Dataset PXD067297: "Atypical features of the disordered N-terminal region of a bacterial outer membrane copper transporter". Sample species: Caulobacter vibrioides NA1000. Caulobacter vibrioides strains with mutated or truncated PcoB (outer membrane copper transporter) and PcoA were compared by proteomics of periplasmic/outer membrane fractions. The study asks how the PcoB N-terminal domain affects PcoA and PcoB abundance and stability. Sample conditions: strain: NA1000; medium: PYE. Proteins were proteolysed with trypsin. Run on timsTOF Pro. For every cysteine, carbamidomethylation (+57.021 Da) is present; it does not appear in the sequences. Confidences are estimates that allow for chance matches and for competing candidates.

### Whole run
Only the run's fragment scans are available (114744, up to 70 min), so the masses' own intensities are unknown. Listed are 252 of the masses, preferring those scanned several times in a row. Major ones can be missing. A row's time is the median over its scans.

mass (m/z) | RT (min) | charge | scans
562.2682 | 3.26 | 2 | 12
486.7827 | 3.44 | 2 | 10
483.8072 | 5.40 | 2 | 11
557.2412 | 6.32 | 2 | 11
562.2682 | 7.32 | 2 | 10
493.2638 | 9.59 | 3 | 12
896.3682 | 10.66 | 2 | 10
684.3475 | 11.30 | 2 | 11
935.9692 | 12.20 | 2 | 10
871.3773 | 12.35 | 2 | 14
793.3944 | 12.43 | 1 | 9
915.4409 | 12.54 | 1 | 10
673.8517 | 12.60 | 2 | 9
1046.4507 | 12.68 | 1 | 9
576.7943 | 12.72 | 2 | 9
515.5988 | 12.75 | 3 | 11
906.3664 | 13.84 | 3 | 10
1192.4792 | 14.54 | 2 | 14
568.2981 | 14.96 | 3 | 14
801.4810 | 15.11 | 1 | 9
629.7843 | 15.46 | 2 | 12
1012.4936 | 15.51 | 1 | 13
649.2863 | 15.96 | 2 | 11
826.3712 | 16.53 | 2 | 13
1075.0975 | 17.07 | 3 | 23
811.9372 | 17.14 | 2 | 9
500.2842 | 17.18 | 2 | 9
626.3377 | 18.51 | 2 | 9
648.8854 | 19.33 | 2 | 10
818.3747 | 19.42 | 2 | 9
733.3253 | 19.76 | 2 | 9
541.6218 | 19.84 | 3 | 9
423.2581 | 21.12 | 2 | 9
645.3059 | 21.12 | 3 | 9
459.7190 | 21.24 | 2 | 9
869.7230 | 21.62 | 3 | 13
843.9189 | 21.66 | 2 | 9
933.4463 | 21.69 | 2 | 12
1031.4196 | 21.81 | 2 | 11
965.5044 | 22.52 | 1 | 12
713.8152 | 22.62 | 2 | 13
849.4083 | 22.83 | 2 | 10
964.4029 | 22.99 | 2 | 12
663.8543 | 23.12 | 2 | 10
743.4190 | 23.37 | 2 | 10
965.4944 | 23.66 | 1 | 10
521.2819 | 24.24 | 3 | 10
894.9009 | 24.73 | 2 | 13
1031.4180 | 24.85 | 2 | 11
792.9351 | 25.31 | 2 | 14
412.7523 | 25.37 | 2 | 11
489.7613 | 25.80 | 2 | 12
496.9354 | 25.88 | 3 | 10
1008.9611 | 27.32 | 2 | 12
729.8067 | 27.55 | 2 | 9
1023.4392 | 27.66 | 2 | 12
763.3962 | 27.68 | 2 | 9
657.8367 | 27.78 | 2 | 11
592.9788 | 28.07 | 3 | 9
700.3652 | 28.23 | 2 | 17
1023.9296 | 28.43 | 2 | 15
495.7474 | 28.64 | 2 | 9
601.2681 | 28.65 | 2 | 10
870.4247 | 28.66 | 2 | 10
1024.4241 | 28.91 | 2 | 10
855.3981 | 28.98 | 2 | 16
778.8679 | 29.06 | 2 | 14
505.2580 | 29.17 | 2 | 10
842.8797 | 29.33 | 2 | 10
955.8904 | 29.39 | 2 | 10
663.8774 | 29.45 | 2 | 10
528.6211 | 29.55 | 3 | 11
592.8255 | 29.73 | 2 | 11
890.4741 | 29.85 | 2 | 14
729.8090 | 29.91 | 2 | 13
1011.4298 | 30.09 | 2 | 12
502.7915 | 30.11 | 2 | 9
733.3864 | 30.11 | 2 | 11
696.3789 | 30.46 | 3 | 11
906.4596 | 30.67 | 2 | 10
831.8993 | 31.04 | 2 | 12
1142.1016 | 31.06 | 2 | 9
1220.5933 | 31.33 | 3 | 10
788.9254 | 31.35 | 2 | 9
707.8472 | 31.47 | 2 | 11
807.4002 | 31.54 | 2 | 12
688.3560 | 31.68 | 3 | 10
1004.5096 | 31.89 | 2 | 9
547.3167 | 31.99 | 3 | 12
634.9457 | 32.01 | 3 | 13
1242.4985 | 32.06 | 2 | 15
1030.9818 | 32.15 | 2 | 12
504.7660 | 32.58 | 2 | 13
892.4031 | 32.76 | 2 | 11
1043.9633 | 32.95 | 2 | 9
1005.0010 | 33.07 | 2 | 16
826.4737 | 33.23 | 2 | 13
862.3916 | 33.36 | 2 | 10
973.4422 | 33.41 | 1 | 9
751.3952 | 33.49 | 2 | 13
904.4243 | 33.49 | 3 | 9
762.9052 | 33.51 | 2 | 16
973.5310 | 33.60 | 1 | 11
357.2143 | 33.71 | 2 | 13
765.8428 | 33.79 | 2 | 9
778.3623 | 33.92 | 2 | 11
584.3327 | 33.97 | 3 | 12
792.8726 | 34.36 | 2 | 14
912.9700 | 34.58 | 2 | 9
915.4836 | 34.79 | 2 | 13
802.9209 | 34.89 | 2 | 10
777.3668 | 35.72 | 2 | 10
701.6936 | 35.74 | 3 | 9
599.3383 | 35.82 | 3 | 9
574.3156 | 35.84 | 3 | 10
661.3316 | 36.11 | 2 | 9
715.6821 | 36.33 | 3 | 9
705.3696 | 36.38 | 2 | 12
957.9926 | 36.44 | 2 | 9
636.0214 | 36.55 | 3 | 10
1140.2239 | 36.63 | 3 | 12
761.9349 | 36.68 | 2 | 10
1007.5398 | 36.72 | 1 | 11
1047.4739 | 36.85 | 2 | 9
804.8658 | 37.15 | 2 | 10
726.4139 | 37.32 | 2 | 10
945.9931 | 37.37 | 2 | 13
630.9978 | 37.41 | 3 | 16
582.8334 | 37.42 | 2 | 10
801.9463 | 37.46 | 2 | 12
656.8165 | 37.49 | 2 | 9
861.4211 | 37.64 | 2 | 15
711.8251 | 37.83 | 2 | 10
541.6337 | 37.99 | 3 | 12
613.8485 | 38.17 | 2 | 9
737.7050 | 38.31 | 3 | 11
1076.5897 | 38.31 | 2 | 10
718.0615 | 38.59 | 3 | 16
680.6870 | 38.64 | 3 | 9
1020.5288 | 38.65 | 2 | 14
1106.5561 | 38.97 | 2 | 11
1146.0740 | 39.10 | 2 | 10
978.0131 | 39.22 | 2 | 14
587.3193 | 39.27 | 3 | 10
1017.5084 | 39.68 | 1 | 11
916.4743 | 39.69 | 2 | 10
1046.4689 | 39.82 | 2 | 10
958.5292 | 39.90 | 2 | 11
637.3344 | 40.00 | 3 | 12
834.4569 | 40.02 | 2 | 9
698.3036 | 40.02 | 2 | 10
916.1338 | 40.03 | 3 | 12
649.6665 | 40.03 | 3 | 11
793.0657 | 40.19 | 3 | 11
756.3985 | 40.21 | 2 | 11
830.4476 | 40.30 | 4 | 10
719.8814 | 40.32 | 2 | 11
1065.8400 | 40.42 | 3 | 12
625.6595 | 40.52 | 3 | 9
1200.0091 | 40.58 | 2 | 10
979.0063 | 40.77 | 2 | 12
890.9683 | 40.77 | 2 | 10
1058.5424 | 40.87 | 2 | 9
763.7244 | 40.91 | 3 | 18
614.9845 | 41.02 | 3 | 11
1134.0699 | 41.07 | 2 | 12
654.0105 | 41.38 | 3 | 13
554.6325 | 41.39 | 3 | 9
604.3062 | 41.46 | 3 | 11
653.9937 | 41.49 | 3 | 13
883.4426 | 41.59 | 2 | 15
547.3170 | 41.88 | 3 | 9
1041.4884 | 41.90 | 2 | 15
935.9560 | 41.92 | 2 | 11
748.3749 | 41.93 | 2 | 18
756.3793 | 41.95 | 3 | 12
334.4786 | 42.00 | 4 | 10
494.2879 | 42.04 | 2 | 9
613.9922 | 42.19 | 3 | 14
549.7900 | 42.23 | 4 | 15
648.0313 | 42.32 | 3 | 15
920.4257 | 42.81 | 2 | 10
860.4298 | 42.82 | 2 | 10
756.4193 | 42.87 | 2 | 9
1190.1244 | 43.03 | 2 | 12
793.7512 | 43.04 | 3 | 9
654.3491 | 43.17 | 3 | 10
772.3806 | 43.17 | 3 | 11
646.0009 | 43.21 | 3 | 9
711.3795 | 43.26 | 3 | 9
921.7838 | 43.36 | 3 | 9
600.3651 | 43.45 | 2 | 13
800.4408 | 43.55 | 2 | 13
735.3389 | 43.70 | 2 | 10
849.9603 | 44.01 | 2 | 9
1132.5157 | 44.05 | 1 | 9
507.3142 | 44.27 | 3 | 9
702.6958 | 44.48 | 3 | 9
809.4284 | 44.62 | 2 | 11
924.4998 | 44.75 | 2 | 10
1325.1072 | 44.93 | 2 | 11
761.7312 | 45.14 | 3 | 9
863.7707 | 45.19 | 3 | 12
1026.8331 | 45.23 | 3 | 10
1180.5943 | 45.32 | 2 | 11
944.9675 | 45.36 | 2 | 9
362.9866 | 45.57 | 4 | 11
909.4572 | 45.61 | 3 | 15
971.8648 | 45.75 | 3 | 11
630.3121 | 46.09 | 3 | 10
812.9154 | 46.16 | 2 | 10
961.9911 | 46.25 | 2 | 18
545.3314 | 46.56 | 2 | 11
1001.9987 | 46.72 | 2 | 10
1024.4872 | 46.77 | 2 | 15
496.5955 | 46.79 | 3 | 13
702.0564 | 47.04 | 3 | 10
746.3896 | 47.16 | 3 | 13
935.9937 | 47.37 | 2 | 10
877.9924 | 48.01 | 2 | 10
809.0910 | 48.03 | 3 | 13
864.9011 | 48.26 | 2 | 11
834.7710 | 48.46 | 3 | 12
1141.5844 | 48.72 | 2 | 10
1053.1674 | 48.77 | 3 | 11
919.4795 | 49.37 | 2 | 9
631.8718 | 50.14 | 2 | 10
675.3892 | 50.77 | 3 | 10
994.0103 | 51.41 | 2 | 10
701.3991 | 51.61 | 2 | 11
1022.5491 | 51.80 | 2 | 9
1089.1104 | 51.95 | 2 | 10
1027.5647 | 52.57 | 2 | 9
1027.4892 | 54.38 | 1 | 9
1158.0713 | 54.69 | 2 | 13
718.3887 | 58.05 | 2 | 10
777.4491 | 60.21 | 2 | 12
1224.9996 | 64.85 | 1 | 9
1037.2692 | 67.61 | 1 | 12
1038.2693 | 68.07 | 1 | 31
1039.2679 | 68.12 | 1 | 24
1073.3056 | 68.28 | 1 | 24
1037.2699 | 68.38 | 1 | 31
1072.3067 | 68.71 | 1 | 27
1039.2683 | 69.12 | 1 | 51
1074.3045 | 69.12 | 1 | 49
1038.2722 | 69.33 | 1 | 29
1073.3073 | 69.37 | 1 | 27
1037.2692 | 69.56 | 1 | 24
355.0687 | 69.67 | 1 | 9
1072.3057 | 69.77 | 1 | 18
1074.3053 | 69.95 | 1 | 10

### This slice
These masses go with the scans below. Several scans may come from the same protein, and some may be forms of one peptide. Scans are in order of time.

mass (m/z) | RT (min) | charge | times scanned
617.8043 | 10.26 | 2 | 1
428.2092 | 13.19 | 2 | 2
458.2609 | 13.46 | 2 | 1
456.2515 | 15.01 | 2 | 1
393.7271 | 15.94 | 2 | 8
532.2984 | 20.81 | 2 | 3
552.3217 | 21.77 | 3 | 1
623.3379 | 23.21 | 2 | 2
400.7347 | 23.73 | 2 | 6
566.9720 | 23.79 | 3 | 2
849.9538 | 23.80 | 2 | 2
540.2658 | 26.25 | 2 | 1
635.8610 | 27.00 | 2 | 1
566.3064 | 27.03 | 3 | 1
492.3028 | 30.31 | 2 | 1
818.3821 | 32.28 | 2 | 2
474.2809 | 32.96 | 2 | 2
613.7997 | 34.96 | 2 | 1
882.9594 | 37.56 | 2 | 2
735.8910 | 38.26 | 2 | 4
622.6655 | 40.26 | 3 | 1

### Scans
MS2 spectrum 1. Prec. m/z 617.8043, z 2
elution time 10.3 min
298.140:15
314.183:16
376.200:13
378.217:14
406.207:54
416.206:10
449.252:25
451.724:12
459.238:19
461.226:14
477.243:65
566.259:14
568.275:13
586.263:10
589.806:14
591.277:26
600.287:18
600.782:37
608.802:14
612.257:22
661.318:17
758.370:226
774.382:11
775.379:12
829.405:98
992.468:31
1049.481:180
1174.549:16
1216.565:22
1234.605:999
Fragment ions: y7 at 661.318; y8 at 758.370; y9 at 829.405; y10 at 992.468; y11 at 1049.481; b4 at 406.207; b5 at 477.243; b8 at 774.382; b9(2+) at 416.206; b10(2+) at 451.724; b5-H2O at 459.238; a4 at 378.217; a5 at 449.252; precursor-H2O(2+) at 608.802; precursor at 1234.605; PAE internal at 298.140
Ranked matches:
1. GKGYAPAEGAADK (prob. 0.99)
From: 1-deoxy-D-xylulose-5-phosphate synthase (dxs, B8GXC4)

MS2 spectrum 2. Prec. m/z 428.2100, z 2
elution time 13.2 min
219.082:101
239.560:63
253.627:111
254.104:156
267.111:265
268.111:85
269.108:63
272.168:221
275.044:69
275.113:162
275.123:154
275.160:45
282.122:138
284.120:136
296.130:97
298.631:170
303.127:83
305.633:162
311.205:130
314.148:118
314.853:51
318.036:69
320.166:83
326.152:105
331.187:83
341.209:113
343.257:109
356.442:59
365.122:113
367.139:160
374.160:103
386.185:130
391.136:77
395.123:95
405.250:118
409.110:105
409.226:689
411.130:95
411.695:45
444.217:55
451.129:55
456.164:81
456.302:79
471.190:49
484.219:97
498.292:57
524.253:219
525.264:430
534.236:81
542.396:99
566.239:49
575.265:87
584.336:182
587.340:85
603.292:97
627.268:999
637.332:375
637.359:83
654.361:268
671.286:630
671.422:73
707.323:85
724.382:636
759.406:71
Fragment ions: y2 at 272.168; y3 at 409.226; y4 at 524.253; y5 at 637.332; y6 at 724.382; b2 at 219.082; y4-H2O(2+) at 253.627; b3-H2O at 314.148; b5-H2O at 566.239
Ranked matches:
1. MSLDHPR (prob. 0.99)
From: histidine kinase (CCNA_01363, A0A0H3C7R0)

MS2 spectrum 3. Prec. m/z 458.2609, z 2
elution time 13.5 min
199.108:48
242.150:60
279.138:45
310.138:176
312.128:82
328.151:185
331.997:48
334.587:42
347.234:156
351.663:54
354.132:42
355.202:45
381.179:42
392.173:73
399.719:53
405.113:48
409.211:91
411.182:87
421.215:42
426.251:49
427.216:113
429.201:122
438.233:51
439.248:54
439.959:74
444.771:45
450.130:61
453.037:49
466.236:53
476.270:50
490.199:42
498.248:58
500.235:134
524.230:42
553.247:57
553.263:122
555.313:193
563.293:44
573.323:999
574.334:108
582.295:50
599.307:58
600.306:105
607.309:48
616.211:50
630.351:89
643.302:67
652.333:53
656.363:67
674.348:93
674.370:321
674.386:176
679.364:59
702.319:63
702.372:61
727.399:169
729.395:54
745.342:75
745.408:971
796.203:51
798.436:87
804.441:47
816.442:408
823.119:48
Fragment ions: y3 at 347.234; y4 at 476.270; y5 at 573.323; y6 at 674.370; y7 at 745.408; y8 at 816.442; b3 at 242.150; y5-H2O at 555.313; y6-H2O at 656.363; y7-H2O at 727.399; y8-H2O at 798.436; y8-H2O(2+) at 399.719; b7-H2O at 652.333; TP internal at 199.108; TPE-H2O internal at 310.138; TPE internal at 328.151; PETV internal at 427.216
Ranked matches:
1. VAATPETVK (prob. 0.99)
From: NAD(P) transhydrogenase subunit alpha part 1 (CCNA_03414, A0A0H3CC88)

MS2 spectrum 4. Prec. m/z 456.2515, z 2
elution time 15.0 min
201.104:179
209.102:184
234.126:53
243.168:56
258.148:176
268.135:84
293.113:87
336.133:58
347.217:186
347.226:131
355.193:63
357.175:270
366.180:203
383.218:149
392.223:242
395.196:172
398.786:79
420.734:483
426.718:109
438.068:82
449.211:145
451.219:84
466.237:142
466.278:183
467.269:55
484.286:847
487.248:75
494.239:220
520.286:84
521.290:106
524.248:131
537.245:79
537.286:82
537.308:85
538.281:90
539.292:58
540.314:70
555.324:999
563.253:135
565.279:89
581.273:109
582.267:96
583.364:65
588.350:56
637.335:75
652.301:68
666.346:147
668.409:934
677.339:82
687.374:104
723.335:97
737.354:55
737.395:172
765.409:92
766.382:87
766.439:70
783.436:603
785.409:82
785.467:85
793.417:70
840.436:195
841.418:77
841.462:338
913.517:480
Fragment ions: y3 at 347.226; y4 at 484.286; y5 at 555.324; y6 at 668.409; y7 at 783.436; y7(2+) at 392.223; y8(2+) at 420.734; b4 at 357.175; b6 at 565.279; b7 at 652.301; y2-NH3 at 243.168; y4-H2O at 466.278; y4-NH3 at 467.269; y5-H2O at 537.308; y7-H2O(2+) at 383.218; AH internal at 209.102
Ranked matches:
1. AGDLAHSLK (prob. 0.99)
From: histidine kinase (CCNA_01363, A0A0H3C7R0)

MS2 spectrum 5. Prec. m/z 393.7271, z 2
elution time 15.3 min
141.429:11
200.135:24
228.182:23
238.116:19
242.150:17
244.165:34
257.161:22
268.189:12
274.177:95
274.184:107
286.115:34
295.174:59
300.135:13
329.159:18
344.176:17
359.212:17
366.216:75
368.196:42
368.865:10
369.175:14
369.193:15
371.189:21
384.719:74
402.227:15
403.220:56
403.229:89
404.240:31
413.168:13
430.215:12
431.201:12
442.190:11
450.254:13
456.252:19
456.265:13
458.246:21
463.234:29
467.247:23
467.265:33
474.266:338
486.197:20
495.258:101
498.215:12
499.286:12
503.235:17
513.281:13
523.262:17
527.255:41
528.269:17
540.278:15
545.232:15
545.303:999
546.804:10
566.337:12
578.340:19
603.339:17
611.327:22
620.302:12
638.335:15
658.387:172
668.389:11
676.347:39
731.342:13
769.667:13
Fragment ions: y2 at 274.184; y3 at 403.229; y4 at 474.266; y5 at 545.303; y6 at 658.387; b2 at 242.150; y2-NH3 at 257.161; y4-H2O at 456.252; b3-H2O at 295.174; b4-H2O at 366.216; b5-H2O at 495.258; precursor-H2O(2+) at 384.719; AAEV internal at 371.189
Ranked matches:
1. QLAAEVR (prob. 0.99)
From: 1-deoxy-D-xylulose-5-phosphate synthase (dxs, B8GXC4)

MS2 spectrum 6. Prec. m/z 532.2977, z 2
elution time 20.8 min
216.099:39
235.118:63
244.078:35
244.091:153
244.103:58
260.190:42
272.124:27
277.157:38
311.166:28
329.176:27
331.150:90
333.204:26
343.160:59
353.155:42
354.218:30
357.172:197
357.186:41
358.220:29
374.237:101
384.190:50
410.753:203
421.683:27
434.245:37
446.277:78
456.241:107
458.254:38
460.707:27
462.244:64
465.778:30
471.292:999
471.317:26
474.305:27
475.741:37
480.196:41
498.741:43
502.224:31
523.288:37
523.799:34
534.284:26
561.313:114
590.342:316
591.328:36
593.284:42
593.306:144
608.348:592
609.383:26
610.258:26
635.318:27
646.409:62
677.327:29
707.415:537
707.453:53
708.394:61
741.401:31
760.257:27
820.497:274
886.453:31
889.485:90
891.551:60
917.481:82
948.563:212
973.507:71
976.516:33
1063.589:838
Fragment ions: y3 at 374.237; y4 at 471.292; y5 at 608.348; y6 at 707.415; y6(2+) at 354.218; y7 at 820.497; y7(2+) at 410.753; y8 at 891.551; y8(2+) at 446.277; y9 at 948.563; b3 at 244.091; b4 at 357.172; b5 at 456.241; b6 at 593.306; b9 at 917.481; y5-NH3 at 591.328; a3 at 216.099; a9 at 889.485; precursor-H2O(2+) at 523.288; precursor at 1063.589; HP internal at 235.118; HPNL internal at 462.244
Ranked matches:
1. DGAIVHPNLK (prob. 0.99)
From: NAD(P) transhydrogenase subunit alpha part 1 (CCNA_03414, A0A0H3CC88)

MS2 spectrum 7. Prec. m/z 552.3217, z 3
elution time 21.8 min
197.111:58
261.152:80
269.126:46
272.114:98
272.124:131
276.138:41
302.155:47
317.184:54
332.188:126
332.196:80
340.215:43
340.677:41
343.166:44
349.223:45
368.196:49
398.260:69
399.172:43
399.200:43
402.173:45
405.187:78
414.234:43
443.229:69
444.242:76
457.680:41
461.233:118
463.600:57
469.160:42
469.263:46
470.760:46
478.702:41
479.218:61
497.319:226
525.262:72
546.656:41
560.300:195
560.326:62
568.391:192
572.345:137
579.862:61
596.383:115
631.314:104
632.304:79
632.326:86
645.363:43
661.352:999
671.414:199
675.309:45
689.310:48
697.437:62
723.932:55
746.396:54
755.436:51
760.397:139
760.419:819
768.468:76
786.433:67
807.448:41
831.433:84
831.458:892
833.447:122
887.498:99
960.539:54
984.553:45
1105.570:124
Fragment ions: y5 at 572.345; y6 at 671.414; y7 at 786.433; y8 at 887.498; b5 at 497.319; b6 at 596.383; b7 at 697.437; b7(2+) at 349.223; b8 at 768.468; b10 at 984.553; y9-H2O(2+) at 470.760; b7-H2O(2+) at 340.215; a6 at 568.391; precursor-NH3(3+) at 546.656
Ranked matches:
1. RLGAVVTATDVRPATK (prob. 0.90)
From: NAD(P) transhydrogenase subunit alpha part 1 (CCNA_03414, A0A0H3CC88)
Probably mixed in: DGVAVTVEAGGK, charge 2, m/z 551.79; its peaks: b3 at 272.124; y5 at 461.233; y6 at 560.300; y7 at 661.352; y8 at 760.419; y9 at 831.458

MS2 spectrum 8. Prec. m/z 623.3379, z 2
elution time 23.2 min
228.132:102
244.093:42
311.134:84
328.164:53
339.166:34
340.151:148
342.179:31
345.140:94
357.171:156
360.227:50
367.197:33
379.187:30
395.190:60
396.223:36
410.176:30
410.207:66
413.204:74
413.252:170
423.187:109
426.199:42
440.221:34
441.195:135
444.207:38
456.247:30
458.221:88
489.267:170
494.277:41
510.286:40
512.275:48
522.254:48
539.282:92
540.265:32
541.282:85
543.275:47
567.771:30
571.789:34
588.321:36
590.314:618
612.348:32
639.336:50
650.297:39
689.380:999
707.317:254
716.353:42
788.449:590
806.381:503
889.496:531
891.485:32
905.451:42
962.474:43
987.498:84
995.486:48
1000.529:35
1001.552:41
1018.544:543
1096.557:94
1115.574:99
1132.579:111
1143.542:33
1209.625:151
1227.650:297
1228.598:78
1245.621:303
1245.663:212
Fragment ions: y4 at 360.227; y5 at 489.267; y6 at 590.314; y7 at 689.380; y8 at 788.449; y9 at 889.496; y10 at 1018.544; y11 at 1132.579; b2 at 228.132; b3 at 357.171; b4 at 458.221; y10-H2O at 1000.529; y11-NH3 at 1115.574; b3-H2O at 339.166; b3-NH3 at 340.151; b4-H2O at 440.221; b4-NH3 at 441.195; b5-H2O at 539.282; b5-NH3 at 540.265; b6-NH3 at 639.336; precursor at 1245.663; NE internal at 244.093; NET internal at 345.140; NETV internal at 444.207
Ranked matches:
1. LNETVVTEGGVK (prob. 0.99)
From: NAD(P) transhydrogenase subunit alpha part 1 (CCNA_03414, A0A0H3CC88)
Probably mixed in: IGNGVVGDMQTR, charge 2, m/z 623.81; its peaks: b4 at 342.179; y6 at 707.317; y7 at 806.381; y8 at 905.451; y9 at 962.474

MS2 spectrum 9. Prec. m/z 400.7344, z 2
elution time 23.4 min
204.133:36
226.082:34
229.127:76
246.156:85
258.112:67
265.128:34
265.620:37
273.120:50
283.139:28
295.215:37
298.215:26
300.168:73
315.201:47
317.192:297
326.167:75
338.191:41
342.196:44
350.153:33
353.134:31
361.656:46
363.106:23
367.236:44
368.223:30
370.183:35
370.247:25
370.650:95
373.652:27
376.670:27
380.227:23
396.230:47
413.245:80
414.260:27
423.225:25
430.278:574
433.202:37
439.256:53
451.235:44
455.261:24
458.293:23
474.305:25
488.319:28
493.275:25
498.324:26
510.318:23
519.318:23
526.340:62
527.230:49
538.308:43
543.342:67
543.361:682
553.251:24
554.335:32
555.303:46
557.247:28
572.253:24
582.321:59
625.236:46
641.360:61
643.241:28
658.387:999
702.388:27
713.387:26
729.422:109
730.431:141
Fragment ions: y2 at 246.156; y3 at 317.192; y4 at 430.278; y5 at 543.361; y6 at 658.387; y7 at 729.422; b3 at 258.112; y2-NH3 at 229.127; y3-NH3 at 300.168; y4-NH3 at 413.245; y5-NH3 at 526.340; y6-NH3 at 641.360
Ranked matches:
1. AADLLAAR (prob. 0.99)
From: 1-deoxy-D-xylulose-5-phosphate synthase (dxs, B8GXC4)

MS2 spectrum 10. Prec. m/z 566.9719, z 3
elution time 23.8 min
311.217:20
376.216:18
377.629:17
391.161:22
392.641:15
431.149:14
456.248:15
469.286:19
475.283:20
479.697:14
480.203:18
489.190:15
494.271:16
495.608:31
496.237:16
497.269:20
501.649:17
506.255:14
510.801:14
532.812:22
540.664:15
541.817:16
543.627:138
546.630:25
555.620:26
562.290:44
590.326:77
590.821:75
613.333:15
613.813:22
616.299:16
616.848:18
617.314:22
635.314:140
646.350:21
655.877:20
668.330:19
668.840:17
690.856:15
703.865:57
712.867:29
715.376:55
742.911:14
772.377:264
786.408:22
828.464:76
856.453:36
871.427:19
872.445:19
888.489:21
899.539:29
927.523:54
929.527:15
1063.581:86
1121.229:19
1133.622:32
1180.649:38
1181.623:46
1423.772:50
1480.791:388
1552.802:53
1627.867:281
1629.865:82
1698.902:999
Fragment ions: y3 at 376.216; y4 at 475.283; y5 at 635.314; y6 at 772.377; y10 at 1180.649; y10(2+) at 590.821; y12 at 1423.772; y13 at 1480.791; y13(3+) at 494.271; y14 at 1627.867; b4 at 391.161; b6 at 616.299; b7 at 715.376; b8 at 828.464; b9 at 927.523; b13(2+) at 712.867; b14 at 1552.802; y5-H2O at 617.314; b13-H2O(2+) at 703.865; a9 at 899.539; precursor at 1698.902
Ranked matches:
1. AFGDKPVLVHCVTQK (prob. 0.99)
From: 1-deoxy-D-xylulose-5-phosphate synthase (dxs, B8GXC4)

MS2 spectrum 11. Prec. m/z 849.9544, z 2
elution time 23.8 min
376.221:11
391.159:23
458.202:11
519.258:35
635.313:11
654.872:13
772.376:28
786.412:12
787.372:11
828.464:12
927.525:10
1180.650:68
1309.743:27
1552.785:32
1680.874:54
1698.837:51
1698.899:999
Same neutral mass as scan 10, in a different charge state and at about the same time. The peaks in common include that scan's b4, b8, b9, b14, y3, y5, y6 and y10.
Fragment ions: y3 at 376.221; y5 at 635.313; y6 at 772.376; y10 at 1180.650; y11(2+) at 654.872; b4 at 391.159; b5 at 519.258; b8 at 828.464; b9 at 927.525; b14 at 1552.785; precursor at 1698.899
Ranked matches:
1. AFGDKPVLVHCVTQK (prob. 0.99)
From: 1-deoxy-D-xylulose-5-phosphate synthase (dxs, B8GXC4)

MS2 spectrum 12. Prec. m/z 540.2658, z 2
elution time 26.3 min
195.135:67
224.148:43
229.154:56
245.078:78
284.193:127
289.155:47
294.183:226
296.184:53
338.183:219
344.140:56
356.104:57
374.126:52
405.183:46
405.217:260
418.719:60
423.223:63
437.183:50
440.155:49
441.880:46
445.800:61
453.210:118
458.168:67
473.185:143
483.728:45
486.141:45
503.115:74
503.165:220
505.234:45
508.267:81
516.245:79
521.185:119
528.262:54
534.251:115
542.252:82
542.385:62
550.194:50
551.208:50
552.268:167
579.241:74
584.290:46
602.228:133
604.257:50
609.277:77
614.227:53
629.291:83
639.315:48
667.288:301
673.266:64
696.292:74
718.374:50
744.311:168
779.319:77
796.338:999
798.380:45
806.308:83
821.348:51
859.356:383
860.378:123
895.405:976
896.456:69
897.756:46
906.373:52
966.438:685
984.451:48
Fragment ions: y2 at 294.183; y3 at 423.223; y4 at 552.268; y5 at 667.288; y6 at 796.338; y7 at 895.405; y8 at 966.438; y8(2+) at 483.728; b3 at 284.193; b5 at 528.262; y3-H2O at 405.217; y4-H2O at 534.251; y6-NH3 at 779.319; ED internal at 245.078; VEDE internal at 473.185; EDEE internal at 503.165; DEEF internal at 521.185
Ranked matches:
1. LAVEDEEFK (prob. 0.99)
From: NAD(P) transhydrogenase subunit alpha part 1 (CCNA_03414, A0A0H3CC88)

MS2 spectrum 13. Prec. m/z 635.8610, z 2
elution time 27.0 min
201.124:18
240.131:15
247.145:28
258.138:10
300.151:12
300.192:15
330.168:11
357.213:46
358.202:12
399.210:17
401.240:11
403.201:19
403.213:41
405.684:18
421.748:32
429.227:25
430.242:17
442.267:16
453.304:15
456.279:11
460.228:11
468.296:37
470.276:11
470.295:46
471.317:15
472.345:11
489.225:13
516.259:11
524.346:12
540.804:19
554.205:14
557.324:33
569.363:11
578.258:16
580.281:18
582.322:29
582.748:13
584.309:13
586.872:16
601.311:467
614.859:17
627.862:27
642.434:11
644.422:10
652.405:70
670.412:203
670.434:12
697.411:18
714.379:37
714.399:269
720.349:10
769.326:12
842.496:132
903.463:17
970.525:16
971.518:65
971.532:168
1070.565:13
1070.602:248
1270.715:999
Fragment ions: y3 at 403.213; y5 at 601.311; y6 at 714.399; y7 at 842.496; y7(2+) at 421.748; y8 at 971.532; y9 at 1070.602; b2 at 201.124; b3 at 300.192; b4 at 429.227; b5 at 557.324; b6 at 670.412; b6-H2O at 652.405; a4 at 401.240; precursor at 1270.715; VEK internal at 357.213; VVEK internal at 456.279; VEKL internal at 470.295
Ranked matches:
1. TVVEKLPTPMR (prob. 0.99)
From: 1-deoxy-D-xylulose-5-phosphate synthase (dxs, B8GXC4)

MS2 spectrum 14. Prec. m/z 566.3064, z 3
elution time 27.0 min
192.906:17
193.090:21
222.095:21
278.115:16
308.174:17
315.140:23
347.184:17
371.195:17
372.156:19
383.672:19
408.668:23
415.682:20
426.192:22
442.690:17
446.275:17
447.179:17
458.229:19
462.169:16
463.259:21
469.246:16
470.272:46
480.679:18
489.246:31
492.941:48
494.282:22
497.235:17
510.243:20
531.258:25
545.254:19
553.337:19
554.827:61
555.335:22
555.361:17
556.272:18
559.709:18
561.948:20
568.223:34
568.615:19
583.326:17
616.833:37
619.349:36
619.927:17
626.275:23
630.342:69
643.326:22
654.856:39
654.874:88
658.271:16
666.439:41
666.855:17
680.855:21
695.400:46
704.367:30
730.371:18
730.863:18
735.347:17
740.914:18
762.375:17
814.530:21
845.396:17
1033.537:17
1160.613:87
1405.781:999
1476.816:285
Fragment ions: y11(2+) at 554.827; y12(2+) at 619.349; y14 at 1405.781; y15 at 1476.816; y15(3+) at 492.941; y8-H2O(2+) at 446.275; HAV internal at 308.174; PAEGAA internal at 497.235
Ranked matches:
1. GYAPAEGAADKLHAVVK (prob. 0.90)
From: 1-deoxy-D-xylulose-5-phosphate synthase (dxs, B8GXC4)

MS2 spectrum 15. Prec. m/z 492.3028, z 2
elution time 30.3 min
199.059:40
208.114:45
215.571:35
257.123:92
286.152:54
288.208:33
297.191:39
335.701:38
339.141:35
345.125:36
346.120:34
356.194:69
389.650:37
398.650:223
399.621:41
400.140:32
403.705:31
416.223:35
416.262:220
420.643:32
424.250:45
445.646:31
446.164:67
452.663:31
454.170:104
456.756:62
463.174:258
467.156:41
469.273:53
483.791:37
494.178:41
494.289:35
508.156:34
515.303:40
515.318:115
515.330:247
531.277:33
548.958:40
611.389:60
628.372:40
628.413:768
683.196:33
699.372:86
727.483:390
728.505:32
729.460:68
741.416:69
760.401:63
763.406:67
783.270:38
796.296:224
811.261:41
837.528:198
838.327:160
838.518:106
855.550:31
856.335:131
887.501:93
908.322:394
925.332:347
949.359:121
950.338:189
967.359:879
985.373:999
Fragment ions: y2 at 288.208; y4 at 416.262; y5 at 515.330; y6 at 628.413; y7 at 727.483; y8 at 855.550; b3 at 257.123; b4 at 356.194; b5 at 469.273; y6-NH3 at 611.389; y8-NH3 at 838.518; precursor-NH3(2+) at 483.791
Ranked matches:
1. AGQVLVAGLR (prob. 0.99)
From: histidine kinase (CCNA_01363, A0A0H3C7R0)

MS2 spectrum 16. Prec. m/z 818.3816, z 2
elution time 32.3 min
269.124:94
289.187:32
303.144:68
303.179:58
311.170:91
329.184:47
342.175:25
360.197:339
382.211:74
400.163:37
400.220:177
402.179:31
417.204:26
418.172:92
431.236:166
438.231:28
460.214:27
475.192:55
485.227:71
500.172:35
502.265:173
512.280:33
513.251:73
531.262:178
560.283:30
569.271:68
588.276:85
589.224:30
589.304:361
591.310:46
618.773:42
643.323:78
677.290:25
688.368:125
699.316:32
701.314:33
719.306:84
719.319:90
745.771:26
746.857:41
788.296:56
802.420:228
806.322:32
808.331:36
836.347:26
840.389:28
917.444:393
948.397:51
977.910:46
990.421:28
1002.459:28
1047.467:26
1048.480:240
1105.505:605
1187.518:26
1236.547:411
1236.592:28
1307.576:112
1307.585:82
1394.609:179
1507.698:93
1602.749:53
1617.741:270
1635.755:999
Fragment ions: y3 at 303.179; y4 at 360.197; y5 at 431.236; y6 at 502.265; y7 at 589.304; y8 at 688.368; y9 at 802.420; y10 at 917.444; y11 at 1048.480; y12 at 1105.505; y13 at 1236.547; y13(2+) at 618.773; y14 at 1307.585; y15 at 1394.609; y16 at 1507.698; b4 at 329.184; b5 at 400.220; b6 at 531.262; b7 at 588.276; b8 at 719.319; b10 at 948.397; b11 at 1047.467; b4-H2O at 311.170; b5-H2O at 382.211; b6-H2O at 513.251; b8-H2O at 701.314; b13-H2O at 1187.518; a7 at 560.283; precursor at 1635.755
Ranked matches:
1. GALSAMGMDNVSAAGAGR (prob. 0.99)
From: 1-deoxy-D-xylulose-5-phosphate synthase (dxs, B8GXC4)

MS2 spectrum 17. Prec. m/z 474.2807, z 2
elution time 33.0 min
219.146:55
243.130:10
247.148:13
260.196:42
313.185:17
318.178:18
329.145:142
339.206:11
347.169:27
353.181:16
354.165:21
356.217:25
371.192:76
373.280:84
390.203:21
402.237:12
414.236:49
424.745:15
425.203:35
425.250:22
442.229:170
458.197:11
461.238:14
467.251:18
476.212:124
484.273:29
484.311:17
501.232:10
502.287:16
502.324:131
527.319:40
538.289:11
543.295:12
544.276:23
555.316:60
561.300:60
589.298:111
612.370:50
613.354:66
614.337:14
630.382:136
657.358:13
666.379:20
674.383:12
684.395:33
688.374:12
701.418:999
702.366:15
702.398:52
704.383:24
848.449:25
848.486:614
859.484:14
Fragment ions: y2 at 260.196; y3 at 373.280; y4 at 502.324; y5 at 630.382; y6 at 701.418; y7 at 848.486; y7(2+) at 424.745; b2 at 247.148; b3 at 318.178; b6 at 688.374; y4-H2O at 484.311; y5-H2O at 612.370; y5-NH3 at 613.354; y6-NH3 at 684.395; a2 at 219.146; AQE internal at 329.145; FAQ internal at 347.169; QEL-H2O internal at 353.181; ELI internal at 356.217; QEL internal at 371.192; AQEL internal at 442.229; FAQE internal at 476.212; QELI internal at 484.273
Ranked matches:
1. VFAQELIK (prob. 0.99)
From: 1-deoxy-D-xylulose-5-phosphate synthase (dxs, B8GXC4)

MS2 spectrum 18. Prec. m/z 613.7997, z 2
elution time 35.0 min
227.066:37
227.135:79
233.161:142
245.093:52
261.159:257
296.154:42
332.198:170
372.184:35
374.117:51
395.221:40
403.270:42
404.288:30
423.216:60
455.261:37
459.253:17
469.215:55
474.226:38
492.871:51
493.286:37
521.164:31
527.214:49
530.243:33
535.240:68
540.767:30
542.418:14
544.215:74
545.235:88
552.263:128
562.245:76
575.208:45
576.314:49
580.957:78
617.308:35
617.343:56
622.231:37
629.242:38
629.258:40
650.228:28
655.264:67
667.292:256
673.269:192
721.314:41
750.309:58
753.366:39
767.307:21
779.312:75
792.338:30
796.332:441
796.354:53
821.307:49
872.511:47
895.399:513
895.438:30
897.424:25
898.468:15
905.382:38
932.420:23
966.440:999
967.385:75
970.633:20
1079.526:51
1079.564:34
Against scan 12, the neutral mass is about 147.07 Da heavier. The peaks in common include scan 12's y3, y4, y5, y6, y7 and y8.
Fragment ions: y3 at 423.216; y4 at 552.263; y5 at 667.292; y6 at 796.332; y7 at 895.399; y8 at 966.440; y9 at 1079.526; b2 at 261.159; b3 at 332.198; y4-NH3 at 535.240; y6-NH3 at 779.312; a2 at 233.161; EDE internal at 374.117
Ranked matches:
1. FLAVEDEEFK (prob. 0.99)
From: NAD(P) transhydrogenase subunit alpha part 1 (CCNA_03414, A0A0H3CC88)

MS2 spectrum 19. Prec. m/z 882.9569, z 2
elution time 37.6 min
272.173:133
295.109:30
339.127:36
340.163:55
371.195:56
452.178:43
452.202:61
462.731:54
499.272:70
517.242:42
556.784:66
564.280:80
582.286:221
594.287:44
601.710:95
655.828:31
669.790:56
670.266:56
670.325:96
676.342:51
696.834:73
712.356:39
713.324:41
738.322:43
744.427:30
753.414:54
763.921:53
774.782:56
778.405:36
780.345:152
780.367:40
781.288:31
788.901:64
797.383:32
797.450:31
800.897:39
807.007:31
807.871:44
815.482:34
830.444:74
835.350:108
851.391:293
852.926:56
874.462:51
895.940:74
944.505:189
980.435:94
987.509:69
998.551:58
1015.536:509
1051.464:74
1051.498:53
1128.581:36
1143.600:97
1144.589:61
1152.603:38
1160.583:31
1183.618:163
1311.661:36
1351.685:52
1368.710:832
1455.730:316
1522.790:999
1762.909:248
Fragment ions: y2 at 272.173; y9 at 987.509; y11 at 1183.618; y15 at 1522.790; b6 at 582.286; b8 at 778.405; b6-H2O at 564.280; b12-H2O at 1160.583; precursor-NH3(2+) at 874.462; PNGA internal at 340.163
Ranked matches:
1. LEPNGAPVIDATLSDPR (prob. 0.90)
From: histidine kinase (CCNA_01363, A0A0H3C7R0)

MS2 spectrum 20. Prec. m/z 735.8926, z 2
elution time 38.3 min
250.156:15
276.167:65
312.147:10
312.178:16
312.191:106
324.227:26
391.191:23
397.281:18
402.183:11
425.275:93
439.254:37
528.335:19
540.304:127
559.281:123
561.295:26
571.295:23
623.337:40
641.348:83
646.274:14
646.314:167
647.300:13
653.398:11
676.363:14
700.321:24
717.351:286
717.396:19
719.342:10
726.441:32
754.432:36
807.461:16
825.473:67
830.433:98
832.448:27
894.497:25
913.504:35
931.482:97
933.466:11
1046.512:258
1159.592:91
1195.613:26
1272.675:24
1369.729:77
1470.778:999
Fragment ions: y2 at 276.167; y3 at 391.191; y5 at 559.281; y6 at 646.314; y7 at 717.351; y8 at 830.433; y9 at 931.482; y10 at 1046.512; y11 at 1159.592; y12 at 1272.675; y13 at 1369.729; b3 at 312.191; b4 at 425.275; b5 at 540.304; b6 at 641.348; b7 at 754.432; b8 at 825.473; b12 at 1195.613; y7-NH3 at 700.321; y11-H2O(2+) at 571.295; y13-H2O(2+) at 676.363; b6-H2O at 623.337; b8-H2O at 807.461; b9-H2O at 894.497; a4 at 397.281; a7 at 726.441; precursor at 1470.778; PLL internal at 324.227; PLLD internal at 439.254
Ranked matches:
1. TPLLDTIASPADTR (prob. 0.99)
From: 1-deoxy-D-xylulose-5-phosphate synthase (dxs, B8GXC4)

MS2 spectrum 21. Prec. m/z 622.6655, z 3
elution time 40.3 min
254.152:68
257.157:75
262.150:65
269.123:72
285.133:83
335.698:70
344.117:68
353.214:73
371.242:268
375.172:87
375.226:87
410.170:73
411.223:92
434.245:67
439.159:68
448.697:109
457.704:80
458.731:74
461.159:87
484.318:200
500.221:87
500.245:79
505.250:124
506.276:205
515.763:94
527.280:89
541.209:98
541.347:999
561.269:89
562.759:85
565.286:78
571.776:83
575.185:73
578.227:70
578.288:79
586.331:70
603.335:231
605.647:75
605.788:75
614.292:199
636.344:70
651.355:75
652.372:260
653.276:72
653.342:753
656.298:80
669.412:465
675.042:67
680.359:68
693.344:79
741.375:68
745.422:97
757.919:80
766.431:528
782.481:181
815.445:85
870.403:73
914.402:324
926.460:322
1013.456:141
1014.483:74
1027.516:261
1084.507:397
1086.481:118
Fragment ions: y3 at 371.242; y4 at 484.318; y5 at 541.347; y6 at 669.412; y7 at 782.481; y12(2+) at 652.372; b8 at 914.402; b8(2+) at 457.704; b9 at 1013.456; b10 at 1084.507; y2-NH3 at 257.157; b8-H2O(2+) at 448.697
Ranked matches:
1. GYDQVVHDVAIQGLPVR (prob. 0.99)
From: 1-deoxy-D-xylulose-5-phosphate synthase (dxs, B8GXC4)
Probably mixed in: SETCLFMLSR, charge 2, m/z 622.29; its peaks: y2 at 262.150; y4 at 506.276; y5 at 653.342; y6 at 766.431; y7 at 926.460

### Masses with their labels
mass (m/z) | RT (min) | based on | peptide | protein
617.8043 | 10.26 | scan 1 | GKGYAPAEGAADK | dxs
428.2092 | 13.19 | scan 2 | MSLDHPR | histidine kinase (A0A0H3C7R0)
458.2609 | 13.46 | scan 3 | VAATPETVK | NAD(P) transhydrogenase subunit alpha part 1 (A0A0H3CC88)
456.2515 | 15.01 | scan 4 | AGDLAHSLK | histidine kinase (A0A0H3C7R0)
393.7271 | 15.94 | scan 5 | QLAAEVR | dxs
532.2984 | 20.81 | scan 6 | DGAIVHPNLK | NAD(P) transhydrogenase subunit alpha part 1 (A0A0H3CC88)
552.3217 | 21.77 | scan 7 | RLGAVVTATDVRPATK | NAD(P) transhydrogenase subunit alpha part 1 (A0A0H3CC88)
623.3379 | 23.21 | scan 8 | LNETVVTEGGVK | NAD(P) transhydrogenase subunit alpha part 1 (A0A0H3CC88)
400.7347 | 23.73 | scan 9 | AADLLAAR | dxs
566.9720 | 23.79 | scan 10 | AFGDKPVLVHCVTQK | dxs
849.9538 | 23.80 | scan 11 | AFGDKPVLVHCVTQK | dxs
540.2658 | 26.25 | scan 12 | LAVEDEEFK | NAD(P) transhydrogenase subunit alpha part 1 (A0A0H3CC88)
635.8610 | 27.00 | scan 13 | TVVEKLPTPMR | dxs
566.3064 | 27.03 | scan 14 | GYAPAEGAADKLHAVVK | dxs
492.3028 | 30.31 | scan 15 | AGQVLVAGLR | histidine kinase (A0A0H3C7R0)
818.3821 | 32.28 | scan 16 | GALSAMGMDNVSAAGAGR | dxs
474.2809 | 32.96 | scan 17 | VFAQELIK | dxs
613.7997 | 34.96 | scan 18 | FLAVEDEEFK | NAD(P) transhydrogenase subunit alpha part 1 (A0A0H3CC88)
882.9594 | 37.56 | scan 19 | LEPNGAPVIDATLSDPR | histidine kinase (A0A0H3C7R0)
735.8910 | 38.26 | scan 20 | TPLLDTIASPADTR | dxs
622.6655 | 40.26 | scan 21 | GYDQVVHDVAIQGLPVR | dxs

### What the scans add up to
- Scans 1, 5, 9, 10, 11, 13, 14, 16, 17, 20 and 21: 10 peptides of 1-deoxy-D-xylulose-5-phosphate synthase (dxs, B8GXC4). These scans cover residues 5-18, 27-33, 211-221, 269-302, 323-330, 398-414, 521-528 and 621-638 of its 640 residues.
- Scans 2, 4, 15 and 19: 4 peptides of histidine kinase (CCNA_01363, A0A0H3C7R0). These scans cover residues 48-74, 209-215 and 242-250 of its 452 residues.
- Scans 3, 6, 7, 8, 12 and 18: 6 peptides of NAD(P) transhydrogenase subunit alpha part 1 (CCNA_03414, A0A0H3CC88). These scans cover residues 19-27, 191-206, 216-225, 304-315 and 369-378 of its 380 residues.